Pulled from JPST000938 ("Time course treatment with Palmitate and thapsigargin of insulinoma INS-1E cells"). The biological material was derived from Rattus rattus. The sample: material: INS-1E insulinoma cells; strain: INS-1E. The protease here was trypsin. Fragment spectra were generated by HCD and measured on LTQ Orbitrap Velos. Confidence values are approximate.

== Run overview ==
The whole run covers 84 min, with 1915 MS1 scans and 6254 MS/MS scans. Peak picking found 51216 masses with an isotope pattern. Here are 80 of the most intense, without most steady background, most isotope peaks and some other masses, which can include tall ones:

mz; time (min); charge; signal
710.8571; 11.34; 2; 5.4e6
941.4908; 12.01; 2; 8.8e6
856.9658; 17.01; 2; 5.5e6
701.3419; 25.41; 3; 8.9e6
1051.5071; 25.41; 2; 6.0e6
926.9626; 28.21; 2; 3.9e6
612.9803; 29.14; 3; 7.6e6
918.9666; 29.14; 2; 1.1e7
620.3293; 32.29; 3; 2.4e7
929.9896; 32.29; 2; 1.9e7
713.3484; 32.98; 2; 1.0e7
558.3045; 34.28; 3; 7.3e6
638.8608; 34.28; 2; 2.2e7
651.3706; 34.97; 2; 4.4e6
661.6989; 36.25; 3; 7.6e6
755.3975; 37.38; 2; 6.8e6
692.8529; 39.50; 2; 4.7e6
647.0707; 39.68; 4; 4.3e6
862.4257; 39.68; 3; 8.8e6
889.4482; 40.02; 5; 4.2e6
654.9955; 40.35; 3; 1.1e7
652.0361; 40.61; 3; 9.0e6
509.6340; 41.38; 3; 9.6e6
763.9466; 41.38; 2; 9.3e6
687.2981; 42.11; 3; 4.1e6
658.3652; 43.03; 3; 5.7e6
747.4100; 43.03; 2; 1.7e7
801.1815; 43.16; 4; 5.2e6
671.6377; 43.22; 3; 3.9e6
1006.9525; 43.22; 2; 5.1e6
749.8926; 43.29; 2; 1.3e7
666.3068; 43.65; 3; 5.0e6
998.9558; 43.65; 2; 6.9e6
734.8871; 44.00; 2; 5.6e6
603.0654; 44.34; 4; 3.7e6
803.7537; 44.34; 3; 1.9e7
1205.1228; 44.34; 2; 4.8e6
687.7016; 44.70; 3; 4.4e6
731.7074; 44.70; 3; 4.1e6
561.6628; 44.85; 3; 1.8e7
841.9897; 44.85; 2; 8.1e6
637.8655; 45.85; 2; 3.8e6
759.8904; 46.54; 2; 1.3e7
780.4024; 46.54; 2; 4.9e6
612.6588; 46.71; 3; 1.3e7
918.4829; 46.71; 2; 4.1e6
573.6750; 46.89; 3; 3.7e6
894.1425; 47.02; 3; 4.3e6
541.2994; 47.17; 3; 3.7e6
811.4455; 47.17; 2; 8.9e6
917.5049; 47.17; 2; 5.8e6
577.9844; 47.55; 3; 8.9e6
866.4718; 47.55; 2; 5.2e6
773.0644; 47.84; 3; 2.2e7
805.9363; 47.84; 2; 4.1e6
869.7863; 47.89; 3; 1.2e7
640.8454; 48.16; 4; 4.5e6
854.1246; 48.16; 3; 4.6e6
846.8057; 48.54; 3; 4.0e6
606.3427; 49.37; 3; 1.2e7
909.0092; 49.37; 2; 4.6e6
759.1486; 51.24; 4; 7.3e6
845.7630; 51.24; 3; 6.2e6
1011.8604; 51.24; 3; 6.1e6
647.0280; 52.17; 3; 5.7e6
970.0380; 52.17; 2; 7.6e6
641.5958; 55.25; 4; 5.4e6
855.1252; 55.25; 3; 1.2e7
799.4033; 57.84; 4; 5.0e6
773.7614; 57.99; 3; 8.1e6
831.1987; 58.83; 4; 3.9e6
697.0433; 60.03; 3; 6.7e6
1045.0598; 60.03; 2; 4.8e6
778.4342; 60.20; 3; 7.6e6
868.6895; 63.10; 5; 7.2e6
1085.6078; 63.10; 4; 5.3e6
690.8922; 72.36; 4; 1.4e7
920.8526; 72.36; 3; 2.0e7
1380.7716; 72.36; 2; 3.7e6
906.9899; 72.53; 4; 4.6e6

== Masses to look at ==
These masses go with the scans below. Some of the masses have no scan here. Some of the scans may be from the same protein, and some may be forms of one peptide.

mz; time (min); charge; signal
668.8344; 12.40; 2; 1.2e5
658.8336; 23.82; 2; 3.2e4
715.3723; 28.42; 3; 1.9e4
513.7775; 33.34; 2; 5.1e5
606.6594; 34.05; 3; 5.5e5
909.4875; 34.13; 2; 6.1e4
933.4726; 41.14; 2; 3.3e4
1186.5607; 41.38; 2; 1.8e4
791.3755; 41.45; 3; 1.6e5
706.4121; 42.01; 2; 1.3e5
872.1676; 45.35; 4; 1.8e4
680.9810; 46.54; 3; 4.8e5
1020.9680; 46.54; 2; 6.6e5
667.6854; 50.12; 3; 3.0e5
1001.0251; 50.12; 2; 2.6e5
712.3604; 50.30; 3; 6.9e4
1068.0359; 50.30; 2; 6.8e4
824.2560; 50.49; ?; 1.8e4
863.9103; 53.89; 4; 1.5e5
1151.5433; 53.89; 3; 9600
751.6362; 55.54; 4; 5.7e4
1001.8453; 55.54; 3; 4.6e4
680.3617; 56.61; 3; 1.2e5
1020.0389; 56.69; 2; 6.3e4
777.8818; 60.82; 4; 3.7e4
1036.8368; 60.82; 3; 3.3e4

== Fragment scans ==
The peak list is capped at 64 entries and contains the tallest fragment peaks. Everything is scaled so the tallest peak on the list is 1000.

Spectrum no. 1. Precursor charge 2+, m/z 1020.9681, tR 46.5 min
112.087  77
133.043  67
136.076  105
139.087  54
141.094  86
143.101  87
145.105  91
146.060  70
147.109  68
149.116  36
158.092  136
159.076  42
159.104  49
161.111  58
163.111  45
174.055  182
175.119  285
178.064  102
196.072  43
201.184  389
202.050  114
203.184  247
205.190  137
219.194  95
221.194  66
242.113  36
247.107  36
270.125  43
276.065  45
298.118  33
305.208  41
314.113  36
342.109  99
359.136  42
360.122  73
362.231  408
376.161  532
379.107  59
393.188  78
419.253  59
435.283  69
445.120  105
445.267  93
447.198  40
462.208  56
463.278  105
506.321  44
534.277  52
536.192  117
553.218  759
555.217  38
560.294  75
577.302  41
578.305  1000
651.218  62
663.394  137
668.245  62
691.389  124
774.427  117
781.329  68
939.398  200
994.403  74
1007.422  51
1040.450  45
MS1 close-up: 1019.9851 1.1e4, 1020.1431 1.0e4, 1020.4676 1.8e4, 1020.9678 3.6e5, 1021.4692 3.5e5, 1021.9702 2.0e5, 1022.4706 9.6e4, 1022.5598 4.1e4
Fragment matches: 175.119: y1 +R | 393.188: y2 +W[Dioxidation] | 553.218: y3 +C[Carbamidomethyl] | 668.245: y4 +D | 781.329: y5 +L | 939.398: y7 +GT | 1040.450: y8 +T | 362.231: b1 +[iTRAQ8plex]-G | 463.278: b2 +T | 578.305: b3 +D | 691.389: b4 +I | 158.092: y1-NH3 | 376.161: y2-NH3 | 536.192: y3-NH3 | 651.218: y4-NH3 | 445.267: b2-H2O | 560.294: b3-H2O | 774.427: b5-CH4SO | 435.283: a2 | 663.394: a4 | 159.076: internal-TG | 276.065: internal-DC[Carbamidomethyl] | 379.107: internal-C[Carbamidomethyl]W[Dioxidation] | 112.087: R-NH3 immonium | 133.043: C(cam) immonium | 136.076: Y immonium | 305.208: cleaved tag
Peptide call: [iTRAQ8plex]-GTDIM[Oxidation]YTGTLDC[Carbamidomethyl]W[Dioxidation]R
Assignment confidence: 90%
Source protein: ADP/ATP translocase 2 (Slc25a5, Q09073, Rattus norvegicus)

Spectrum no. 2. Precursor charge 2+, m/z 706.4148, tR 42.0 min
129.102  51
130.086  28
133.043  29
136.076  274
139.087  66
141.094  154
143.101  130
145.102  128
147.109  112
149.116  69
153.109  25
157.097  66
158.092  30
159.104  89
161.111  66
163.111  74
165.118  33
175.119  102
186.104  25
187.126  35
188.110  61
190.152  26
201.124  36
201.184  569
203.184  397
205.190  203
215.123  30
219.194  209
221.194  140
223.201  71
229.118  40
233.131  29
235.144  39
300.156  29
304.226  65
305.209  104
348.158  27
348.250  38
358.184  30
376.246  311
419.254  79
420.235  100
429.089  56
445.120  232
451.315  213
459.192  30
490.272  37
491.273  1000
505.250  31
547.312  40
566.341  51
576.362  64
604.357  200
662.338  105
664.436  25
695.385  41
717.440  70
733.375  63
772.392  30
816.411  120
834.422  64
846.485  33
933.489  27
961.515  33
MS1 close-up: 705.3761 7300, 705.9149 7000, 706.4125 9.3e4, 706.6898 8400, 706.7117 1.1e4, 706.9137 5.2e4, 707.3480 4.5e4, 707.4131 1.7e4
Fragment matches: 451.315: y1 +K[iTRAQ8plex] | 566.341: y2 +D | 695.385: y3 +E | 376.246: b1 +[iTRAQ8plex]-A | 491.273: b2 +D | 604.357: b3 +I | 717.440: b4 +L | 846.485: b5 +E | 961.515: b6 +D | 348.250: a1 | 576.362: a3 | 305.209: cleaved tag
Peptide call: [iTRAQ8plex]-ADILEDK[iTRAQ8plex]
Assignment confidence: 80%
Also possible: [iTRAQ8plex]-ADLLEDK[iTRAQ8plex] - 15%
Source protein: Heterogeneous nuclear ribonucleoprotein M (Hnrnpm, Q62826, Rattus norvegicus)

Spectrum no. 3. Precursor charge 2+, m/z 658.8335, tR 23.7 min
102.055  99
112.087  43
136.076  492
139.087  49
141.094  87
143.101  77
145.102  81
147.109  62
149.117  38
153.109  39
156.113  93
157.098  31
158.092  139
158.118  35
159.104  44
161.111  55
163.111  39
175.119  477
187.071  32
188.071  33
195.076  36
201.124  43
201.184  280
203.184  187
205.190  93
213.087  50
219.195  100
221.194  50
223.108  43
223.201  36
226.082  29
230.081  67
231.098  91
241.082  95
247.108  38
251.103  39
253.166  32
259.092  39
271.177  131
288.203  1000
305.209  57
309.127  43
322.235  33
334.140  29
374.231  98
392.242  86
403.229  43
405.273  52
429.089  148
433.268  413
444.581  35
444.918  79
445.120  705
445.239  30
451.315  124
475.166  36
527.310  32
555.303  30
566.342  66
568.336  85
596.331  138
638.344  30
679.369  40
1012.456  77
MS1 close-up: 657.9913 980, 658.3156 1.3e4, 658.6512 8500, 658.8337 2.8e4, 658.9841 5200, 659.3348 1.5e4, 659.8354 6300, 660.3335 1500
Fragment matches: 175.119: y1 +R | 288.203: y2 +L | 403.229: y3 +D | 392.242: b1 +[iTRAQ8plex]-S | 555.303: b2 +Y | 158.092: y1-NH3 | 271.177: y2-NH3 | 638.344: b3-H2O | 527.310: a2 | 475.166: internal-TEED | 102.055: E immonium | 112.087: R-NH3 immonium | 136.076: Y immonium | 305.209: cleaved tag
Peptide call: [iTRAQ8plex]-SYTEEDLR
Assignment confidence: 99%
Source protein: RNA-binding protein 45 (Rbm45, Q8CFD1, Rattus norvegicus)

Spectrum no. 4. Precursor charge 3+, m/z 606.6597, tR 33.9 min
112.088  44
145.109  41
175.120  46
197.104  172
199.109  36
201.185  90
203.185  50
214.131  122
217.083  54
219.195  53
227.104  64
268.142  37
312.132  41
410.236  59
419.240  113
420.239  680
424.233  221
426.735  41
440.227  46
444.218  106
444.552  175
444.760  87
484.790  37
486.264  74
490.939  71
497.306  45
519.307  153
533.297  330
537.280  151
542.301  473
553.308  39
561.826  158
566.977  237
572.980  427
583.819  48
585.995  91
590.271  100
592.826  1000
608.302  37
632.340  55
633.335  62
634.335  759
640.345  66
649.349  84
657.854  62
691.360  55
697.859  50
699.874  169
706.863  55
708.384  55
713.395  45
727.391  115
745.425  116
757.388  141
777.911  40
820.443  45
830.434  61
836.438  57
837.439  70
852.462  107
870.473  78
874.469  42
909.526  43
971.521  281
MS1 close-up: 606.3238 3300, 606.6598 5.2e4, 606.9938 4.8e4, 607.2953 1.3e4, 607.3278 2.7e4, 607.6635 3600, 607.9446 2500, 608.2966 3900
Fragment matches: 632.340: y5 | 745.425: y6 +I | 874.469: y7 +E | 971.521: y8 +P | 486.264: y8 2+ | 592.826: y10 2+ +GR | 699.874: y12 2+ +VD | 420.239: b1 +[iTRAQ8plex]-D | 519.307: b2 +V | 634.335: b3 +D | 691.360: b4 +G | 424.233: b5 2+ +R | 537.280: b7 2+ +PE | 657.854: b9 2+ +IQ | 217.083: y2-H2O | 583.819: y10-H2O 2+ | 830.434: b5-NH3 | 199.109: internal-PE-CO | 214.131: internal-GR | 227.104: internal-PE | 440.227: internal-GRPE | 112.088: R-NH3 immonium
Peptide call: [iTRAQ8plex]-DVDGRPEIQRLDT
Assignment confidence: 99%
Source protein: CKLF-like MARVEL transmembrane domain containing 4 (Cmtm4, A0ABK0L8K2, Rattus norvegicus)

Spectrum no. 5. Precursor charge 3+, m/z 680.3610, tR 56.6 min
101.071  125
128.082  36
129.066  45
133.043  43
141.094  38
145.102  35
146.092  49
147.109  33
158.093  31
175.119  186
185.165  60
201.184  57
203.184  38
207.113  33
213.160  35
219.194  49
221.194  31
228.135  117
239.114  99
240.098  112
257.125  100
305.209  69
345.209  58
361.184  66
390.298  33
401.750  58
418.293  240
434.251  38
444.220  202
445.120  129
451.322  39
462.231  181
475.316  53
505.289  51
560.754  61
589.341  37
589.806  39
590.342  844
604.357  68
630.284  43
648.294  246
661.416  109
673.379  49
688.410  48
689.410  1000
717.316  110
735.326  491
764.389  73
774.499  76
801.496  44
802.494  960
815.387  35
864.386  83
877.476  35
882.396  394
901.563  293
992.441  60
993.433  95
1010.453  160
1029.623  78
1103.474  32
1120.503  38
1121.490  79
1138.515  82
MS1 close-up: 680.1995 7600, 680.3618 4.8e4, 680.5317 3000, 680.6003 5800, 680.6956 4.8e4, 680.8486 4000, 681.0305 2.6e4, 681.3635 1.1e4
Fragment matches: 175.119: y1 +R | 361.184: y3 +GE | 462.231: y4 +T | 648.294: y6 +GE | 735.326: y7 +S | 882.396: y8 +F | 1010.453: y9 +Q | 1138.515: y10 +Q | 418.293: b1 +[iTRAQ8plex]-I | 475.316: b2 +G | 590.342: b3 +D | 689.410: b4 +V | 802.494: b5 +L | 901.563: b6 +V | 1029.623: b7 +Q | 158.093: y1-NH3 | 444.220: y4-H2O | 630.284: y6-H2O | 717.316: y7-H2O | 864.386: y8-H2O | 992.441: y9-H2O | 993.433: y9-NH3 | 1120.503: y10-H2O | 1121.490: y10-NH3 | 560.754: y10-H2O 2+ | 390.298: a1 | 661.416: a4 | 774.499: a5 | 185.165: internal-VL-CO | 213.160: internal-VL | 228.135: internal-VQ | 257.125: internal-QQ | 101.071: Q immonium | 305.209: cleaved tag
Peptide call: [iTRAQ8plex]-IGDVLVQQFSGETGER
Assignment confidence: 99%
Source protein: Rho/Rac guanine nucleotide exchange factor 18 (Arhgef18, A0A8I5ZLL3, Rattus norvegicus)

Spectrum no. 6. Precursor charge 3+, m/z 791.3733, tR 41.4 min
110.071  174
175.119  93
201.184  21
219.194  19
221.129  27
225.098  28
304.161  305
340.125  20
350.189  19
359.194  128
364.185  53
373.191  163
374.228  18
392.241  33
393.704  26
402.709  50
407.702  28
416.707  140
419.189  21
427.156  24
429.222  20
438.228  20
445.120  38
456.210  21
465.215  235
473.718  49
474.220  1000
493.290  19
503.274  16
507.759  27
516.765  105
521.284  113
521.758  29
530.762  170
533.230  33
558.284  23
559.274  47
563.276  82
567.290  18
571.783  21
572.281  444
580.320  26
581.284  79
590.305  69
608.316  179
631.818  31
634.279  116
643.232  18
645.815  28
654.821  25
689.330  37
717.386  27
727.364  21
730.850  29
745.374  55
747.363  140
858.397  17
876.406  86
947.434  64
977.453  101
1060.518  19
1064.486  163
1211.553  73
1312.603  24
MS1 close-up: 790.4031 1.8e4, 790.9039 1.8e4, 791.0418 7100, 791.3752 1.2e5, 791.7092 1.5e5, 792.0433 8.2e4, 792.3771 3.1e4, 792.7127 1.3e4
Fragment matches: 175.119: y1 +R | 304.161: y2 +E | 419.189: y3 +D | 533.230: y4 +N | 634.279: y5 +T | 747.363: y6 +L | 876.406: y7 +E | 977.453: y8 +T | 1064.486: y9 +S | 1211.553: y10 +F | 1312.603: y11 +T | 392.241: b1 +[iTRAQ8plex]-S | 521.284: b2 +E | 608.316: b3 +S | 745.374: b4 +H | 373.191: b4 2+ | 416.707: b5 2+ +S | 947.434: b6 +D | 474.220: b6 2+ | 1060.518: b7 +L | 530.762: b7 2+ | 581.284: b8 2+ +T | 654.821: b9 2+ +F | 858.397: y7-H2O | 503.274: b2-H2O | 590.305: b3-H2O | 727.364: b4-H2O | 364.185: b4-H2O 2+ | 407.702: b5-H2O 2+ | 465.215: b6-H2O 2+ | 521.758: b7-H2O 2+ | 572.281: b8-H2O 2+ | 645.815: b9-H2O 2+ | 689.330: b10-H2O 2+ | 493.290: a2 | 580.320: a3 | 717.386: a4 | 225.098: internal-SH | 340.125: internal-HSD | 427.156: internal-SHSD | 110.071: H immonium
Peptide call: [iTRAQ8plex]-SESHSDLTFSTELTNDER
Assignment confidence: 99%
Source protein: NF-kappa-B-repressing factor (Nkrf, A0A0U1RRZ3, Rattus norvegicus)

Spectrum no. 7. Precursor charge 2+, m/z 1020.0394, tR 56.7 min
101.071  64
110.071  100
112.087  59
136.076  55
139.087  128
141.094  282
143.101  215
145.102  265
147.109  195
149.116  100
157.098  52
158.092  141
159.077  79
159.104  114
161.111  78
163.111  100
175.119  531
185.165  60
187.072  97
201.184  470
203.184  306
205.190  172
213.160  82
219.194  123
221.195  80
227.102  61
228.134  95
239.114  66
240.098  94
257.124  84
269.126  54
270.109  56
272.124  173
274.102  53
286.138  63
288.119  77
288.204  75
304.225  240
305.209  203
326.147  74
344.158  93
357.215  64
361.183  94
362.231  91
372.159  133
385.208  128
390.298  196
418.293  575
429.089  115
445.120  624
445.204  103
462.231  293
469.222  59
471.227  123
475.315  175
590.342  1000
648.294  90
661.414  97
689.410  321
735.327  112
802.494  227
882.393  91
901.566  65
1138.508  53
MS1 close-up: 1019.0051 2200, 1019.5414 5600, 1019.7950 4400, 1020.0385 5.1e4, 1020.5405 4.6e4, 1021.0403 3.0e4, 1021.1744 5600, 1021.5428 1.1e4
Same neutral mass as scan 5, in a different charge state and at about the same time. Recurring here: that scan's b6, y1, y3, y4, y6, y7, y8 and y10.
Fragment matches: 175.119: y1 +R | 361.183: y3 +GE | 462.231: y4 +T | 648.294: y6 +GE | 735.327: y7 +S | 882.393: y8 +F | 1138.508: y10 +QQ | 418.293: b1 +[iTRAQ8plex]-I | 475.315: b2 +G | 590.342: b3 +D | 689.410: b4 +V | 802.494: b5 +L | 901.566: b6 +V | 158.092: y1-NH3 | 344.158: y3-NH3 | 445.204: y4-NH3 | 390.298: a1 | 661.414: a4 | 159.077: internal-TG | 185.165: internal-VL-CO | 187.072: internal-GE | 213.160: internal-VL | 228.134: internal-VQ | 257.124: internal-QQ | 270.109: internal-GET-H2O | 272.124: internal-GDV | 274.102: internal-SGE | 288.119: internal-GET | 385.208: internal-GDVL | 101.071: Q immonium | 112.087: R-NH3 immonium | 305.209: cleaved tag
Peptide call: [iTRAQ8plex]-IGDVLVQQFSGETGER
Assignment confidence: 99%
Source protein: Rho/Rac guanine nucleotide exchange factor 18 (Arhgef18, A0A8I5ZLL3, Rattus norvegicus)

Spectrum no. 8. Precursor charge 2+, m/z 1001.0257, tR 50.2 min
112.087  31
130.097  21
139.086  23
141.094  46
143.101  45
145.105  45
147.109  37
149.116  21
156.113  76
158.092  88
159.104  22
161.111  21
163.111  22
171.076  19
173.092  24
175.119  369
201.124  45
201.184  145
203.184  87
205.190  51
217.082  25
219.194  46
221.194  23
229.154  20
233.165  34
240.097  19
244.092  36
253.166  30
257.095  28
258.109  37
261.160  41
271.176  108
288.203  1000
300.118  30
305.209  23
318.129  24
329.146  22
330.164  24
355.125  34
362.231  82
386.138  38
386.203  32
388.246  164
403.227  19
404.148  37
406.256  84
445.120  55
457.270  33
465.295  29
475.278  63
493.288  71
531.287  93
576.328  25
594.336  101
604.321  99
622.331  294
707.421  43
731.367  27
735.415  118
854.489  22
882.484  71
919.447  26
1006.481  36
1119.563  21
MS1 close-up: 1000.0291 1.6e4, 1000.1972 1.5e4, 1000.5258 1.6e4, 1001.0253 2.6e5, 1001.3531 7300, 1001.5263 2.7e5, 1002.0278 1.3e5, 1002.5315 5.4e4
Fragment matches: 175.119: y1 +R | 288.203: y2 +L | 403.227: y3 +D | 531.287: y5 +GA | 731.367: y7 +AE | 919.447: y9 +ST | 1006.481: y10 +S | 1119.563: y11 +L | 406.256: b1 +[iTRAQ8plex]-T | 493.288: b2 +S | 622.331: b3 +E | 735.415: b4 +I | 882.484: b5 +F | 158.092: y1-NH3 | 271.176: y2-NH3 | 386.203: y3-NH3 | 475.278: b2-H2O | 604.321: b3-H2O | 465.295: a2 | 594.336: a3 | 707.421: a4 | 854.489: a5 | 173.092: internal-TA | 201.124: internal-LS | 217.082: internal-SE | 233.165: internal-IF-CO | 240.097: internal-AEG-H2O | 244.092: internal-GAD | 258.109: internal-AEG | 261.160: internal-IF | 329.146: internal-AEGA | 330.164: internal-SEI | 112.087: R-NH3 immonium | 305.209: cleaved tag
Peptide call: [iTRAQ8plex]-TSEIFLSSTAEGADLR
Assignment confidence: 99%
Source protein: K Homology domain-containing protein (Ankhd1, A0ABK0LAD1, Rattus norvegicus)

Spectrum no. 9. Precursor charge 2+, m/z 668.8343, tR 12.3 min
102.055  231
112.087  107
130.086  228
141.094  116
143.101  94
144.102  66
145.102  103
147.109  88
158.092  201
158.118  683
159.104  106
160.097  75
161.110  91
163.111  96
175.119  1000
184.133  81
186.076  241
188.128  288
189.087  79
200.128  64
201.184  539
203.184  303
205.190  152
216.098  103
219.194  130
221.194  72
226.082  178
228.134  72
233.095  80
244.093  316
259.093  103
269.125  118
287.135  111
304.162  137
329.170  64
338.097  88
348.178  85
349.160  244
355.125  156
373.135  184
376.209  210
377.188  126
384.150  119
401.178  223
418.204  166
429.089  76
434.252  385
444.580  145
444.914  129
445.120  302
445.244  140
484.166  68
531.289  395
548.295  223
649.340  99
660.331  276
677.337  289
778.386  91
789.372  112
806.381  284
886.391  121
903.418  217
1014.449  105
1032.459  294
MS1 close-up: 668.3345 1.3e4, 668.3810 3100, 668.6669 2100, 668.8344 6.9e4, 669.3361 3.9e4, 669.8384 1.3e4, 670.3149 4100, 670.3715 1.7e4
Fragment matches: 175.119: y1 +R | 304.162: y2 +E | 418.204: y3 +N | 531.289: y4 +L | 660.331: y5 +E | 789.372: y6 +E | 903.418: y7 +N | 434.252: b1 +[iTRAQ8plex]-E | 548.295: b2 +N | 677.337: b3 +E | 806.381: b4 +E | 158.092: y1-NH3 | 287.135: y2-NH3 | 401.178: y3-NH3 | 886.391: y7-NH3 | 649.340: a3 | 778.386: a4 | 355.125: internal-NEE-H2O | 373.135: internal-NEE | 102.055: E immonium | 112.087: R-NH3 immonium
Peptide call: [iTRAQ8plex]-ENEELNER
Assignment confidence: 99%
Source protein: Rho-associated protein kinase 1 (Rock1, Q63644, Rattus norvegicus)

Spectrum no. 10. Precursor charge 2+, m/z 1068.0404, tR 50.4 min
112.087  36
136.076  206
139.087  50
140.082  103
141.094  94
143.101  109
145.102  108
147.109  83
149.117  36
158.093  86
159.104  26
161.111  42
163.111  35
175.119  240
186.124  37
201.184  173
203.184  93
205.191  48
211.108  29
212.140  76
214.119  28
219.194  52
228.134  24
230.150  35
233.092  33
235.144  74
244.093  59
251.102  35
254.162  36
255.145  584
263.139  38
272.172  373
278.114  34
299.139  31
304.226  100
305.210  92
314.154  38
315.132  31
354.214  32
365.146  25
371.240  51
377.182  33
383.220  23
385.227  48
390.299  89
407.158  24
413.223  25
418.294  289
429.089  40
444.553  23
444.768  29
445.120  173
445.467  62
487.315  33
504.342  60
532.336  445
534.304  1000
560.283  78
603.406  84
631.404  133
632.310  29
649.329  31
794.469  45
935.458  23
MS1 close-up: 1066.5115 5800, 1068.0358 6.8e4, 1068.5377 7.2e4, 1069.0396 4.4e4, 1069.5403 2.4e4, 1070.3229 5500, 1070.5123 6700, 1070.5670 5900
Fragment matches: 175.119: y1 +R | 272.172: y2 +P | 371.240: y3 +V | 534.304: y4 +Y | 649.329: y5 +N[Deamidated] | 935.458: y9 | 418.294: b1 +[iTRAQ8plex]-I | 532.336: b2 +N | 631.404: b3 +V | 794.469: b4 +Y | 158.093: y1-NH3 | 254.162: y2-H2O | 255.145: y2-NH3 | 354.214: y3-NH3 | 632.310: y5-NH3 | 390.299: a1 | 504.342: a2 | 603.406: a3 | 186.124: internal-NV-CO | 214.119: internal-NV | 235.144: internal-VY-CO | 244.093: internal-NE | 263.139: internal-VY | 278.114: internal-YN | 315.132: internal-NEA | 377.182: internal-NVY | 407.158: internal-YNE | 112.087: R-NH3 immonium | 136.076: Y immonium | 305.210: cleaved tag
Peptide call: [iTRAQ8plex]-INVYYNEATGGN[Deamidated]YVPR
Assignment confidence: 99%
Source protein: a variant or close relative of Tubulin beta-4B chain (Tubb4b, Q6P9T8, Rattus norvegicus)

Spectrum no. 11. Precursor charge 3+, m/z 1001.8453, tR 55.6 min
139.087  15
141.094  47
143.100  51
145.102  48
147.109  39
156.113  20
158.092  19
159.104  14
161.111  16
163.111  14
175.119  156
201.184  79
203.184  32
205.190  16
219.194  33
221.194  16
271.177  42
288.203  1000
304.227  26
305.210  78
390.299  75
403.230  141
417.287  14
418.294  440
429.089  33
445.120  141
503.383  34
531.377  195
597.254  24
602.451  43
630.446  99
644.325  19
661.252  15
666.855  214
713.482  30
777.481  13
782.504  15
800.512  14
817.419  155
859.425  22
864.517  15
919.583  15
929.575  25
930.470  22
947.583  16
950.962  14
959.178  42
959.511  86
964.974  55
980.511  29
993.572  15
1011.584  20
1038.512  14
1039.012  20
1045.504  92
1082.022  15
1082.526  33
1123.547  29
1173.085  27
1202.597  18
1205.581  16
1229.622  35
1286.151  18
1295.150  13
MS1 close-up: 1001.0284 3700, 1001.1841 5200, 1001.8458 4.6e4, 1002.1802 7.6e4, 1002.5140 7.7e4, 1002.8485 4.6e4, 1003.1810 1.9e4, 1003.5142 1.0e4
Fragment matches: 175.119: y1 +R | 288.203: y2 +I | 403.230: y3 +D | 859.425: y7 | 666.855: y11 2+ | 817.419: y14 2+ +SVD | 418.294: b1 +[iTRAQ8plex]-I | 531.377: b2 +I | 630.446: b3 +V | 777.481: b4 +M[Oxidation] | 864.517: b5 +S | 1011.584: b6 +F | 158.092: y1-NH3 | 271.177: y2-NH3 | 1202.597: y10-NH3 | 713.482: b4-CH4SO | 800.512: b5-CH4SO | 947.583: b6-CH4SO | 993.572: b6-H2O | 390.299: a1 | 503.383: a2 | 602.451: a3 | 980.511: precursor-CH4SO 3+ | 661.252: internal-PM[Oxidation]DSVD | 305.210: cleaved tag
Peptide call: [iTRAQ8plex]-IIVM[Oxidation]SFPM[Oxidation]DSVDIGFRNQVDDIR
Assignment confidence: 99%
Source protein: Auxilin (Dnajc6, A0A8I6AMT9, Rattus norvegicus)

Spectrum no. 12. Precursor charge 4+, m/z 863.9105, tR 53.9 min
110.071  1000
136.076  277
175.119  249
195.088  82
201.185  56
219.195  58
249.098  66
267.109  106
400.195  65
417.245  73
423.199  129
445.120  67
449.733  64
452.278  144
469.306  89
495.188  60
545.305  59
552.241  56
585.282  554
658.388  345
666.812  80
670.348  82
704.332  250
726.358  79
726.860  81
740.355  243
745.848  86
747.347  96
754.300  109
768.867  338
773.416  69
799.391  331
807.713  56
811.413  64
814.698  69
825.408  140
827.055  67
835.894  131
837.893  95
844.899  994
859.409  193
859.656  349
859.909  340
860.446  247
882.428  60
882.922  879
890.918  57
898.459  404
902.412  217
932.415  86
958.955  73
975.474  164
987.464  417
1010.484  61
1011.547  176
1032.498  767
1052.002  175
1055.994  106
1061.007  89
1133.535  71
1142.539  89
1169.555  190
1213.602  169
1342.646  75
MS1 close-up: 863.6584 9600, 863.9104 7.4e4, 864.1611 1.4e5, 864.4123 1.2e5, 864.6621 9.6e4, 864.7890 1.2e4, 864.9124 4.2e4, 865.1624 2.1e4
Fragment matches: 175.119: y1 +R | 417.245: y3 +LE | 545.305: y4 +Q | 658.388: y5 +L | 773.416: y6 +D | 860.446: y7 +S | 975.474: y8 +D | 1032.498: y9 +G | 1169.555: y10 +H | 585.282: y10 2+ | 666.812: y11 2+ +Y | 745.848: y13 2+ +GT | 844.899: y15 2+ +PT | 902.412: y16 2+ +D | 958.955: y17 2+ +I | 987.464: y18 2+ +G | 1055.994: y19 2+ +H | 704.332: y19 3+ | 747.347: y20 3+ +E | 814.698: y22 3+ +SD | 452.278: b1 +[iTRAQ8plex]-F | 670.348: b2 +W[Dioxidation] | 799.391: b3 +E | 898.459: b4 +V | 1011.547: b5 +I | 1213.602: b7 +SD | 1342.646: b8 +E | 740.355: b9 2+ +H | 768.867: b10 2+ +G | 825.408: b11 2+ +I | 882.922: b12 2+ +D | 1010.484: b15 2+ +PTG | 1061.007: b16 2+ +T | 1142.539: b17 2+ +Y | 807.713: b18 3+ +H | 932.415: b22 3+ | 835.894: y15-H2O 2+ | 1052.002: b16-H2O 2+ | 1133.535: b17-H2O 2+ | 859.409: precursor-H2O 4+ | 859.656: precursor-NH3 4+ | 195.088: internal-HG | 249.098: internal-EH-H2O | 267.109: internal-EH | 423.199: internal-HGID | 110.071: H immonium | 136.076: Y immonium | 859.909: precursor-NH3 4+ M+1
Peptide call: [iTRAQ8plex]-FW[Dioxidation]EVISDEHGIDPTGTYHGDSDLQLER
Assignment confidence: 90%
Source protein: Tubulin beta-4B chain (Tubb4b, Q6P9T8, Rattus norvegicus)

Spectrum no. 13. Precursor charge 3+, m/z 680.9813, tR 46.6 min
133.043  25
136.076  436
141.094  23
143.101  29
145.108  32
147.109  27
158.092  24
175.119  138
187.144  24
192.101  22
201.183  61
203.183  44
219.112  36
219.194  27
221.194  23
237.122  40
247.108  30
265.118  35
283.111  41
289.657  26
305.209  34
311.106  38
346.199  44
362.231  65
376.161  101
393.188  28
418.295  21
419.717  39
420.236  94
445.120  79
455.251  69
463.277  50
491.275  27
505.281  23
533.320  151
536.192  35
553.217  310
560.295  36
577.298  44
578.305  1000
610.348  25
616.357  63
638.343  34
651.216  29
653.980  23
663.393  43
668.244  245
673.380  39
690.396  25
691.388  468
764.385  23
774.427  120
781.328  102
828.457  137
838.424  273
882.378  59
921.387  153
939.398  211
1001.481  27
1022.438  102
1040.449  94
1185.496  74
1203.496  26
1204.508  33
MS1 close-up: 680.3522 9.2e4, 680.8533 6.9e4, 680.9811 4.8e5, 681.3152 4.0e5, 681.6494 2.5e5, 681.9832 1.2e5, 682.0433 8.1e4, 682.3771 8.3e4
Same neutral mass as scan 1, in a different charge state and at about the same time. Recurring here: scan 1's b4, y1, y2, y3, y4, y5, y7 and y8.
Fragment matches: 175.119: y1 +R | 393.188: y2 +W[Dioxidation] | 553.217: y3 +C[Carbamidomethyl] | 668.244: y4 +D | 781.328: y5 +L | 882.378: y6 +T | 939.398: y7 +G | 1040.449: y8 +T | 1203.496: y9 +Y | 362.231: b1 +[iTRAQ8plex]-G | 463.277: b2 +T | 578.305: b3 +D | 691.388: b4 +I | 838.424: b5 +M[Oxidation] | 1001.481: b6 +Y | 158.092: y1-NH3 | 376.161: y2-NH3 | 536.192: y3-NH3 | 651.216: y4-NH3 | 921.387: y7-H2O | 1022.438: y8-H2O | 1185.496: y9-H2O | 560.295: b3-H2O | 673.380: b4-H2O | 774.427: b5-CH4SO | 663.393: a4 | 237.122: internal-YT-CO | 247.108: internal-YT-H2O | 265.118: internal-YT | 283.111: internal-M[Oxidation]Y-CO | 311.106: internal-M[Oxidation]Y | 133.043: C(cam) immonium | 136.076: Y immonium | 305.209: cleaved tag | 1204.508: y9 M+1
Peptide call: [iTRAQ8plex]-GTDIM[Oxidation]YTGTLDC[Carbamidomethyl]W[Dioxidation]R
Assignment confidence: 90%
Source protein: ADP/ATP translocase 2 (Slc25a5, Q09073, Rattus norvegicus)

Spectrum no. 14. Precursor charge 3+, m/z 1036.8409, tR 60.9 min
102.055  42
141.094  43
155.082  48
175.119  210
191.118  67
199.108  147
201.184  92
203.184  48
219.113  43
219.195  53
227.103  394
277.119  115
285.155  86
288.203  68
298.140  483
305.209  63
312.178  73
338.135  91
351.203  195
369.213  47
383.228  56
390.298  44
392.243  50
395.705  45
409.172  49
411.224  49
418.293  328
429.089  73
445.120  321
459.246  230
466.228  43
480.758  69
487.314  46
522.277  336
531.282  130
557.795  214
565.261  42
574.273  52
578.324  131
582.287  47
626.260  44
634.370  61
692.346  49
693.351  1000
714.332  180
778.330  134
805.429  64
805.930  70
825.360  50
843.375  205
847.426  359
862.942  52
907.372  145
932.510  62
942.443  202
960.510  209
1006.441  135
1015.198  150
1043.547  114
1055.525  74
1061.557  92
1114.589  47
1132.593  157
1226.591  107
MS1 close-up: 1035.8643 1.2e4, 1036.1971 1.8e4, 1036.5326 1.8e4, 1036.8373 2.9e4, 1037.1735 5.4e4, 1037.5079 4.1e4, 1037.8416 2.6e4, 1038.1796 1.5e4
Fragment matches: 175.119: y1 +R | 312.178: y2 +H | 459.246: y3 +F | 574.273: y4 +D | 778.330: y6 +GM[Oxidation] | 907.372: y7 +E | 1006.441: y8 +V | 418.293: b1 +[iTRAQ8plex]-I | 578.324: b2 +C[Carbamidomethyl] | 693.351: b3 +D | 847.426: b5 +PG | 960.510: b6 +L | 1061.557: b7 +T | 1132.593: b8 +A | 714.332: y6-CH4SO | 843.375: y7-CH4SO | 942.443: y8-CH4SO | 1055.525: y9-CH4SO | 1226.591: y11-CH4SO | 1043.547: b7-H2O | 1114.589: b8-H2O | 390.298: a1 | 932.510: a6 | 155.082: internal-PG | 191.118: internal-AF-CO | 199.108: internal-EP-CO | 219.113: internal-AF | 227.103: internal-EP | 277.119: internal-FE | 285.155: internal-LGN | 298.140: internal-PEA | 369.213: internal-PGLT | 411.224: internal-PEAL | 582.287: internal-PEALGN | 102.055: E immonium | 305.209: cleaved tag
Peptide call: [iTRAQ8plex]-IC[Carbamidomethyl]DPGLTAFEPEALGNLVEGM[Oxidation]DFHR
Assignment confidence: 99%
Source protein: Calcium/calmodulin-dependent protein kinase type II subunit delta (Camk2d, P15791, Rattus norvegicus)

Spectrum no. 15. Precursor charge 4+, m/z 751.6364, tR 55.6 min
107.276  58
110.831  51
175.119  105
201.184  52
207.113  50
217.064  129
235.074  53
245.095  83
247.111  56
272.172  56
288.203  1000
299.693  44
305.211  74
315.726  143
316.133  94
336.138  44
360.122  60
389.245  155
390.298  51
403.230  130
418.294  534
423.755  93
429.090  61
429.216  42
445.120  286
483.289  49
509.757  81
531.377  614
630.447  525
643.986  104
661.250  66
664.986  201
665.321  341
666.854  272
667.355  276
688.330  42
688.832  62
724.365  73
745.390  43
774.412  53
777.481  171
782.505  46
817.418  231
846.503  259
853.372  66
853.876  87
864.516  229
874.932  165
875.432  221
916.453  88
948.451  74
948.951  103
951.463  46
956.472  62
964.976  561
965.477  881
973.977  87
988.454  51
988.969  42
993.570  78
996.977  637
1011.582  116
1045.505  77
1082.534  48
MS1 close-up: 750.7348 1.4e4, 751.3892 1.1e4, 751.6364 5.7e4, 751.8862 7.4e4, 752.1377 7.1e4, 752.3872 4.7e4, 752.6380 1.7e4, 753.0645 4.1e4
The same neutral mass as scan 11, in a different charge state and at about the same time. Shared peaks include that scan's b4, b5, b6, y1, y2, y3, y11 2+ and y14 2+.
Fragment matches: 175.119: y1 +R | 288.203: y2 +I | 403.230: y3 +D | 745.390: y6 +QVD | 666.854: y11 2+ | 724.365: y12 2+ +D | 817.418: y14 2+ +SV | 874.932: y15 2+ +D | 948.451: y16 2+ +M[Oxidation] | 996.977: y17 2+ +P | 664.986: y17 3+ | 418.294: b1 +[iTRAQ8plex]-I | 531.377: b2 +I | 630.447: b3 +V | 777.481: b4 +M[Oxidation] | 864.516: b5 +S | 1011.582: b6 +F | 916.453: y16-CH4SO 2+ | 964.976: y17-CH4SO 2+ | 988.454: y17-NH3 2+ | 846.503: b5-H2O | 993.570: b6-H2O | 390.298: a1 | 217.064: internal-M[Oxidation]S-H2O | 235.074: internal-M[Oxidation]S | 245.095: internal-PM[Oxidation] | 247.111: internal-VM[Oxidation] | 360.122: internal-PM[Oxidation]D | 661.250: internal-PM[Oxidation]DSVD | 305.211: cleaved tag | 665.321: y17 3+ M+1 | 667.355: y11 2+ M+1 | 875.432: y15 2+ M+1 | 948.951: y16 2+ M+1 | 965.477: y17-CH4SO 2+ M+1 | 988.969: y17-NH3 2+ M+1
Peptide call: [iTRAQ8plex]-IIVM[Oxidation]SFPM[Oxidation]DSVDIGFRNQVDDIR
Assignment confidence: 99%
Source protein: Auxilin (Dnajc6, A0A8I6AMT9, Rattus norvegicus)

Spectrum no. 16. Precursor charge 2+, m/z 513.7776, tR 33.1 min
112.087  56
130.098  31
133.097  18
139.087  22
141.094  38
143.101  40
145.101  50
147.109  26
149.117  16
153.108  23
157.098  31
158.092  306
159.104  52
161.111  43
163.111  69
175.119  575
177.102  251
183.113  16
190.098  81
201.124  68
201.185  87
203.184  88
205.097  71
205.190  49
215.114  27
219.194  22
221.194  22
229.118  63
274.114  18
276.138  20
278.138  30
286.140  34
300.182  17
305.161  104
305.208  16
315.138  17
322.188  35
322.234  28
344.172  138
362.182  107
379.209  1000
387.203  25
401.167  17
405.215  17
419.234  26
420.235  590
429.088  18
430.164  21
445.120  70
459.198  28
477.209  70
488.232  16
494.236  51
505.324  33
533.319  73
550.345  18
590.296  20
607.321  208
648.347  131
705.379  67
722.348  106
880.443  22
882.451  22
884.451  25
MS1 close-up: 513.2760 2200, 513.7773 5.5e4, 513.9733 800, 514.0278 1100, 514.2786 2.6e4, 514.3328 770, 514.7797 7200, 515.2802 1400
Fragment matches: none made
Peptide call: no peptide assigned

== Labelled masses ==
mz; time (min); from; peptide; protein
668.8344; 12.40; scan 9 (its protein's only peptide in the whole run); [iTRAQ8plex]-ENEELNER; Rock1 (rests on one peptide)
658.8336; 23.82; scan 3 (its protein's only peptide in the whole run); [iTRAQ8plex]-SYTEEDLR; Rbm45 (rests on one peptide)
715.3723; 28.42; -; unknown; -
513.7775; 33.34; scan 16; unknown; -
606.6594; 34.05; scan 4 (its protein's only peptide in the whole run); [iTRAQ8plex]-DVDGRPEIQRLDT; Cmtm4 (rests on one peptide)
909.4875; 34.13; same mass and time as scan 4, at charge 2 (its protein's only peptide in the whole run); [iTRAQ8plex]-DVDGRPEIQRLDT; Cmtm4 (rests on one peptide)
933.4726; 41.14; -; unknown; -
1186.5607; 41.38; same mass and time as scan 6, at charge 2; [iTRAQ8plex]-SESHSDLTFSTELTNDER; Nkrf
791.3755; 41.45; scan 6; [iTRAQ8plex]-SESHSDLTFSTELTNDER; Nkrf
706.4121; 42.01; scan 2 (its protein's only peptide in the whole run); [iTRAQ8plex]-ADILEDK[iTRAQ8plex] (I or L uncertain); Hnrnpm (rests on one peptide)
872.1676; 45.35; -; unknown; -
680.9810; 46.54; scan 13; [iTRAQ8plex]-GTDIM[Oxidation]YTGTLDC[Carbamidomethyl]W[Dioxidation]R; Slc25a5
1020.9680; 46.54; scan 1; [iTRAQ8plex]-GTDIM[Oxidation]YTGTLDC[Carbamidomethyl]W[Dioxidation]R; Slc25a5
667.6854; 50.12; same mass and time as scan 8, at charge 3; [iTRAQ8plex]-TSEIFLSSTAEGADLR; Ankhd1
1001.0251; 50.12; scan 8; [iTRAQ8plex]-TSEIFLSSTAEGADLR; Ankhd1
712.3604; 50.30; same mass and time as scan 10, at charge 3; [iTRAQ8plex]-INVYYNEATGGN[Deamidated]YVPR; a variant or close relative of Tubb4b
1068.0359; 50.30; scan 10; [iTRAQ8plex]-INVYYNEATGGN[Deamidated]YVPR; a variant or close relative of Tubb4b
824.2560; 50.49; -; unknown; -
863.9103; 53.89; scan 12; [iTRAQ8plex]-FW[Dioxidation]EVISDEHGIDPTGTYHGDSDLQLER; Tubb4b
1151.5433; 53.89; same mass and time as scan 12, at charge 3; [iTRAQ8plex]-FW[Dioxidation]EVISDEHGIDPTGTYHGDSDLQLER; Tubb4b
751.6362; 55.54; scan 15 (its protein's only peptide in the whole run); [iTRAQ8plex]-IIVM[Oxidation]SFPM[Oxidation]DSVDIGFRNQVDDIR; Dnajc6 (rests on one peptide)
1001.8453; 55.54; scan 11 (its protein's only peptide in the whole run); [iTRAQ8plex]-IIVM[Oxidation]SFPM[Oxidation]DSVDIGFRNQVDDIR; Dnajc6 (rests on one peptide)
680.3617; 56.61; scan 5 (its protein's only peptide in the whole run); [iTRAQ8plex]-IGDVLVQQFSGETGER; Arhgef18 (rests on one peptide)
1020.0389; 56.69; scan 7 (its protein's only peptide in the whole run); [iTRAQ8plex]-IGDVLVQQFSGETGER; Arhgef18 (rests on one peptide)
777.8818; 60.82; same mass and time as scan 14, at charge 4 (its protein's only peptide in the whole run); [iTRAQ8plex]-IC[Carbamidomethyl]DPGLTAFEPEALGNLVEGM[Oxidation]DFHR; Camk2d (rests on one peptide)
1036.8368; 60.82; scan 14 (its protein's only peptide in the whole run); [iTRAQ8plex]-IC[Carbamidomethyl]DPGLTAFEPEALGNLVEGM[Oxidation]DFHR; Camk2d (rests on one peptide)

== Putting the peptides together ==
- Scans 10 and 12: 2 peptides of Tubulin beta-4B chain (Tubb4b, Q6P9T8, Rattus norvegicus) or of its close relatives.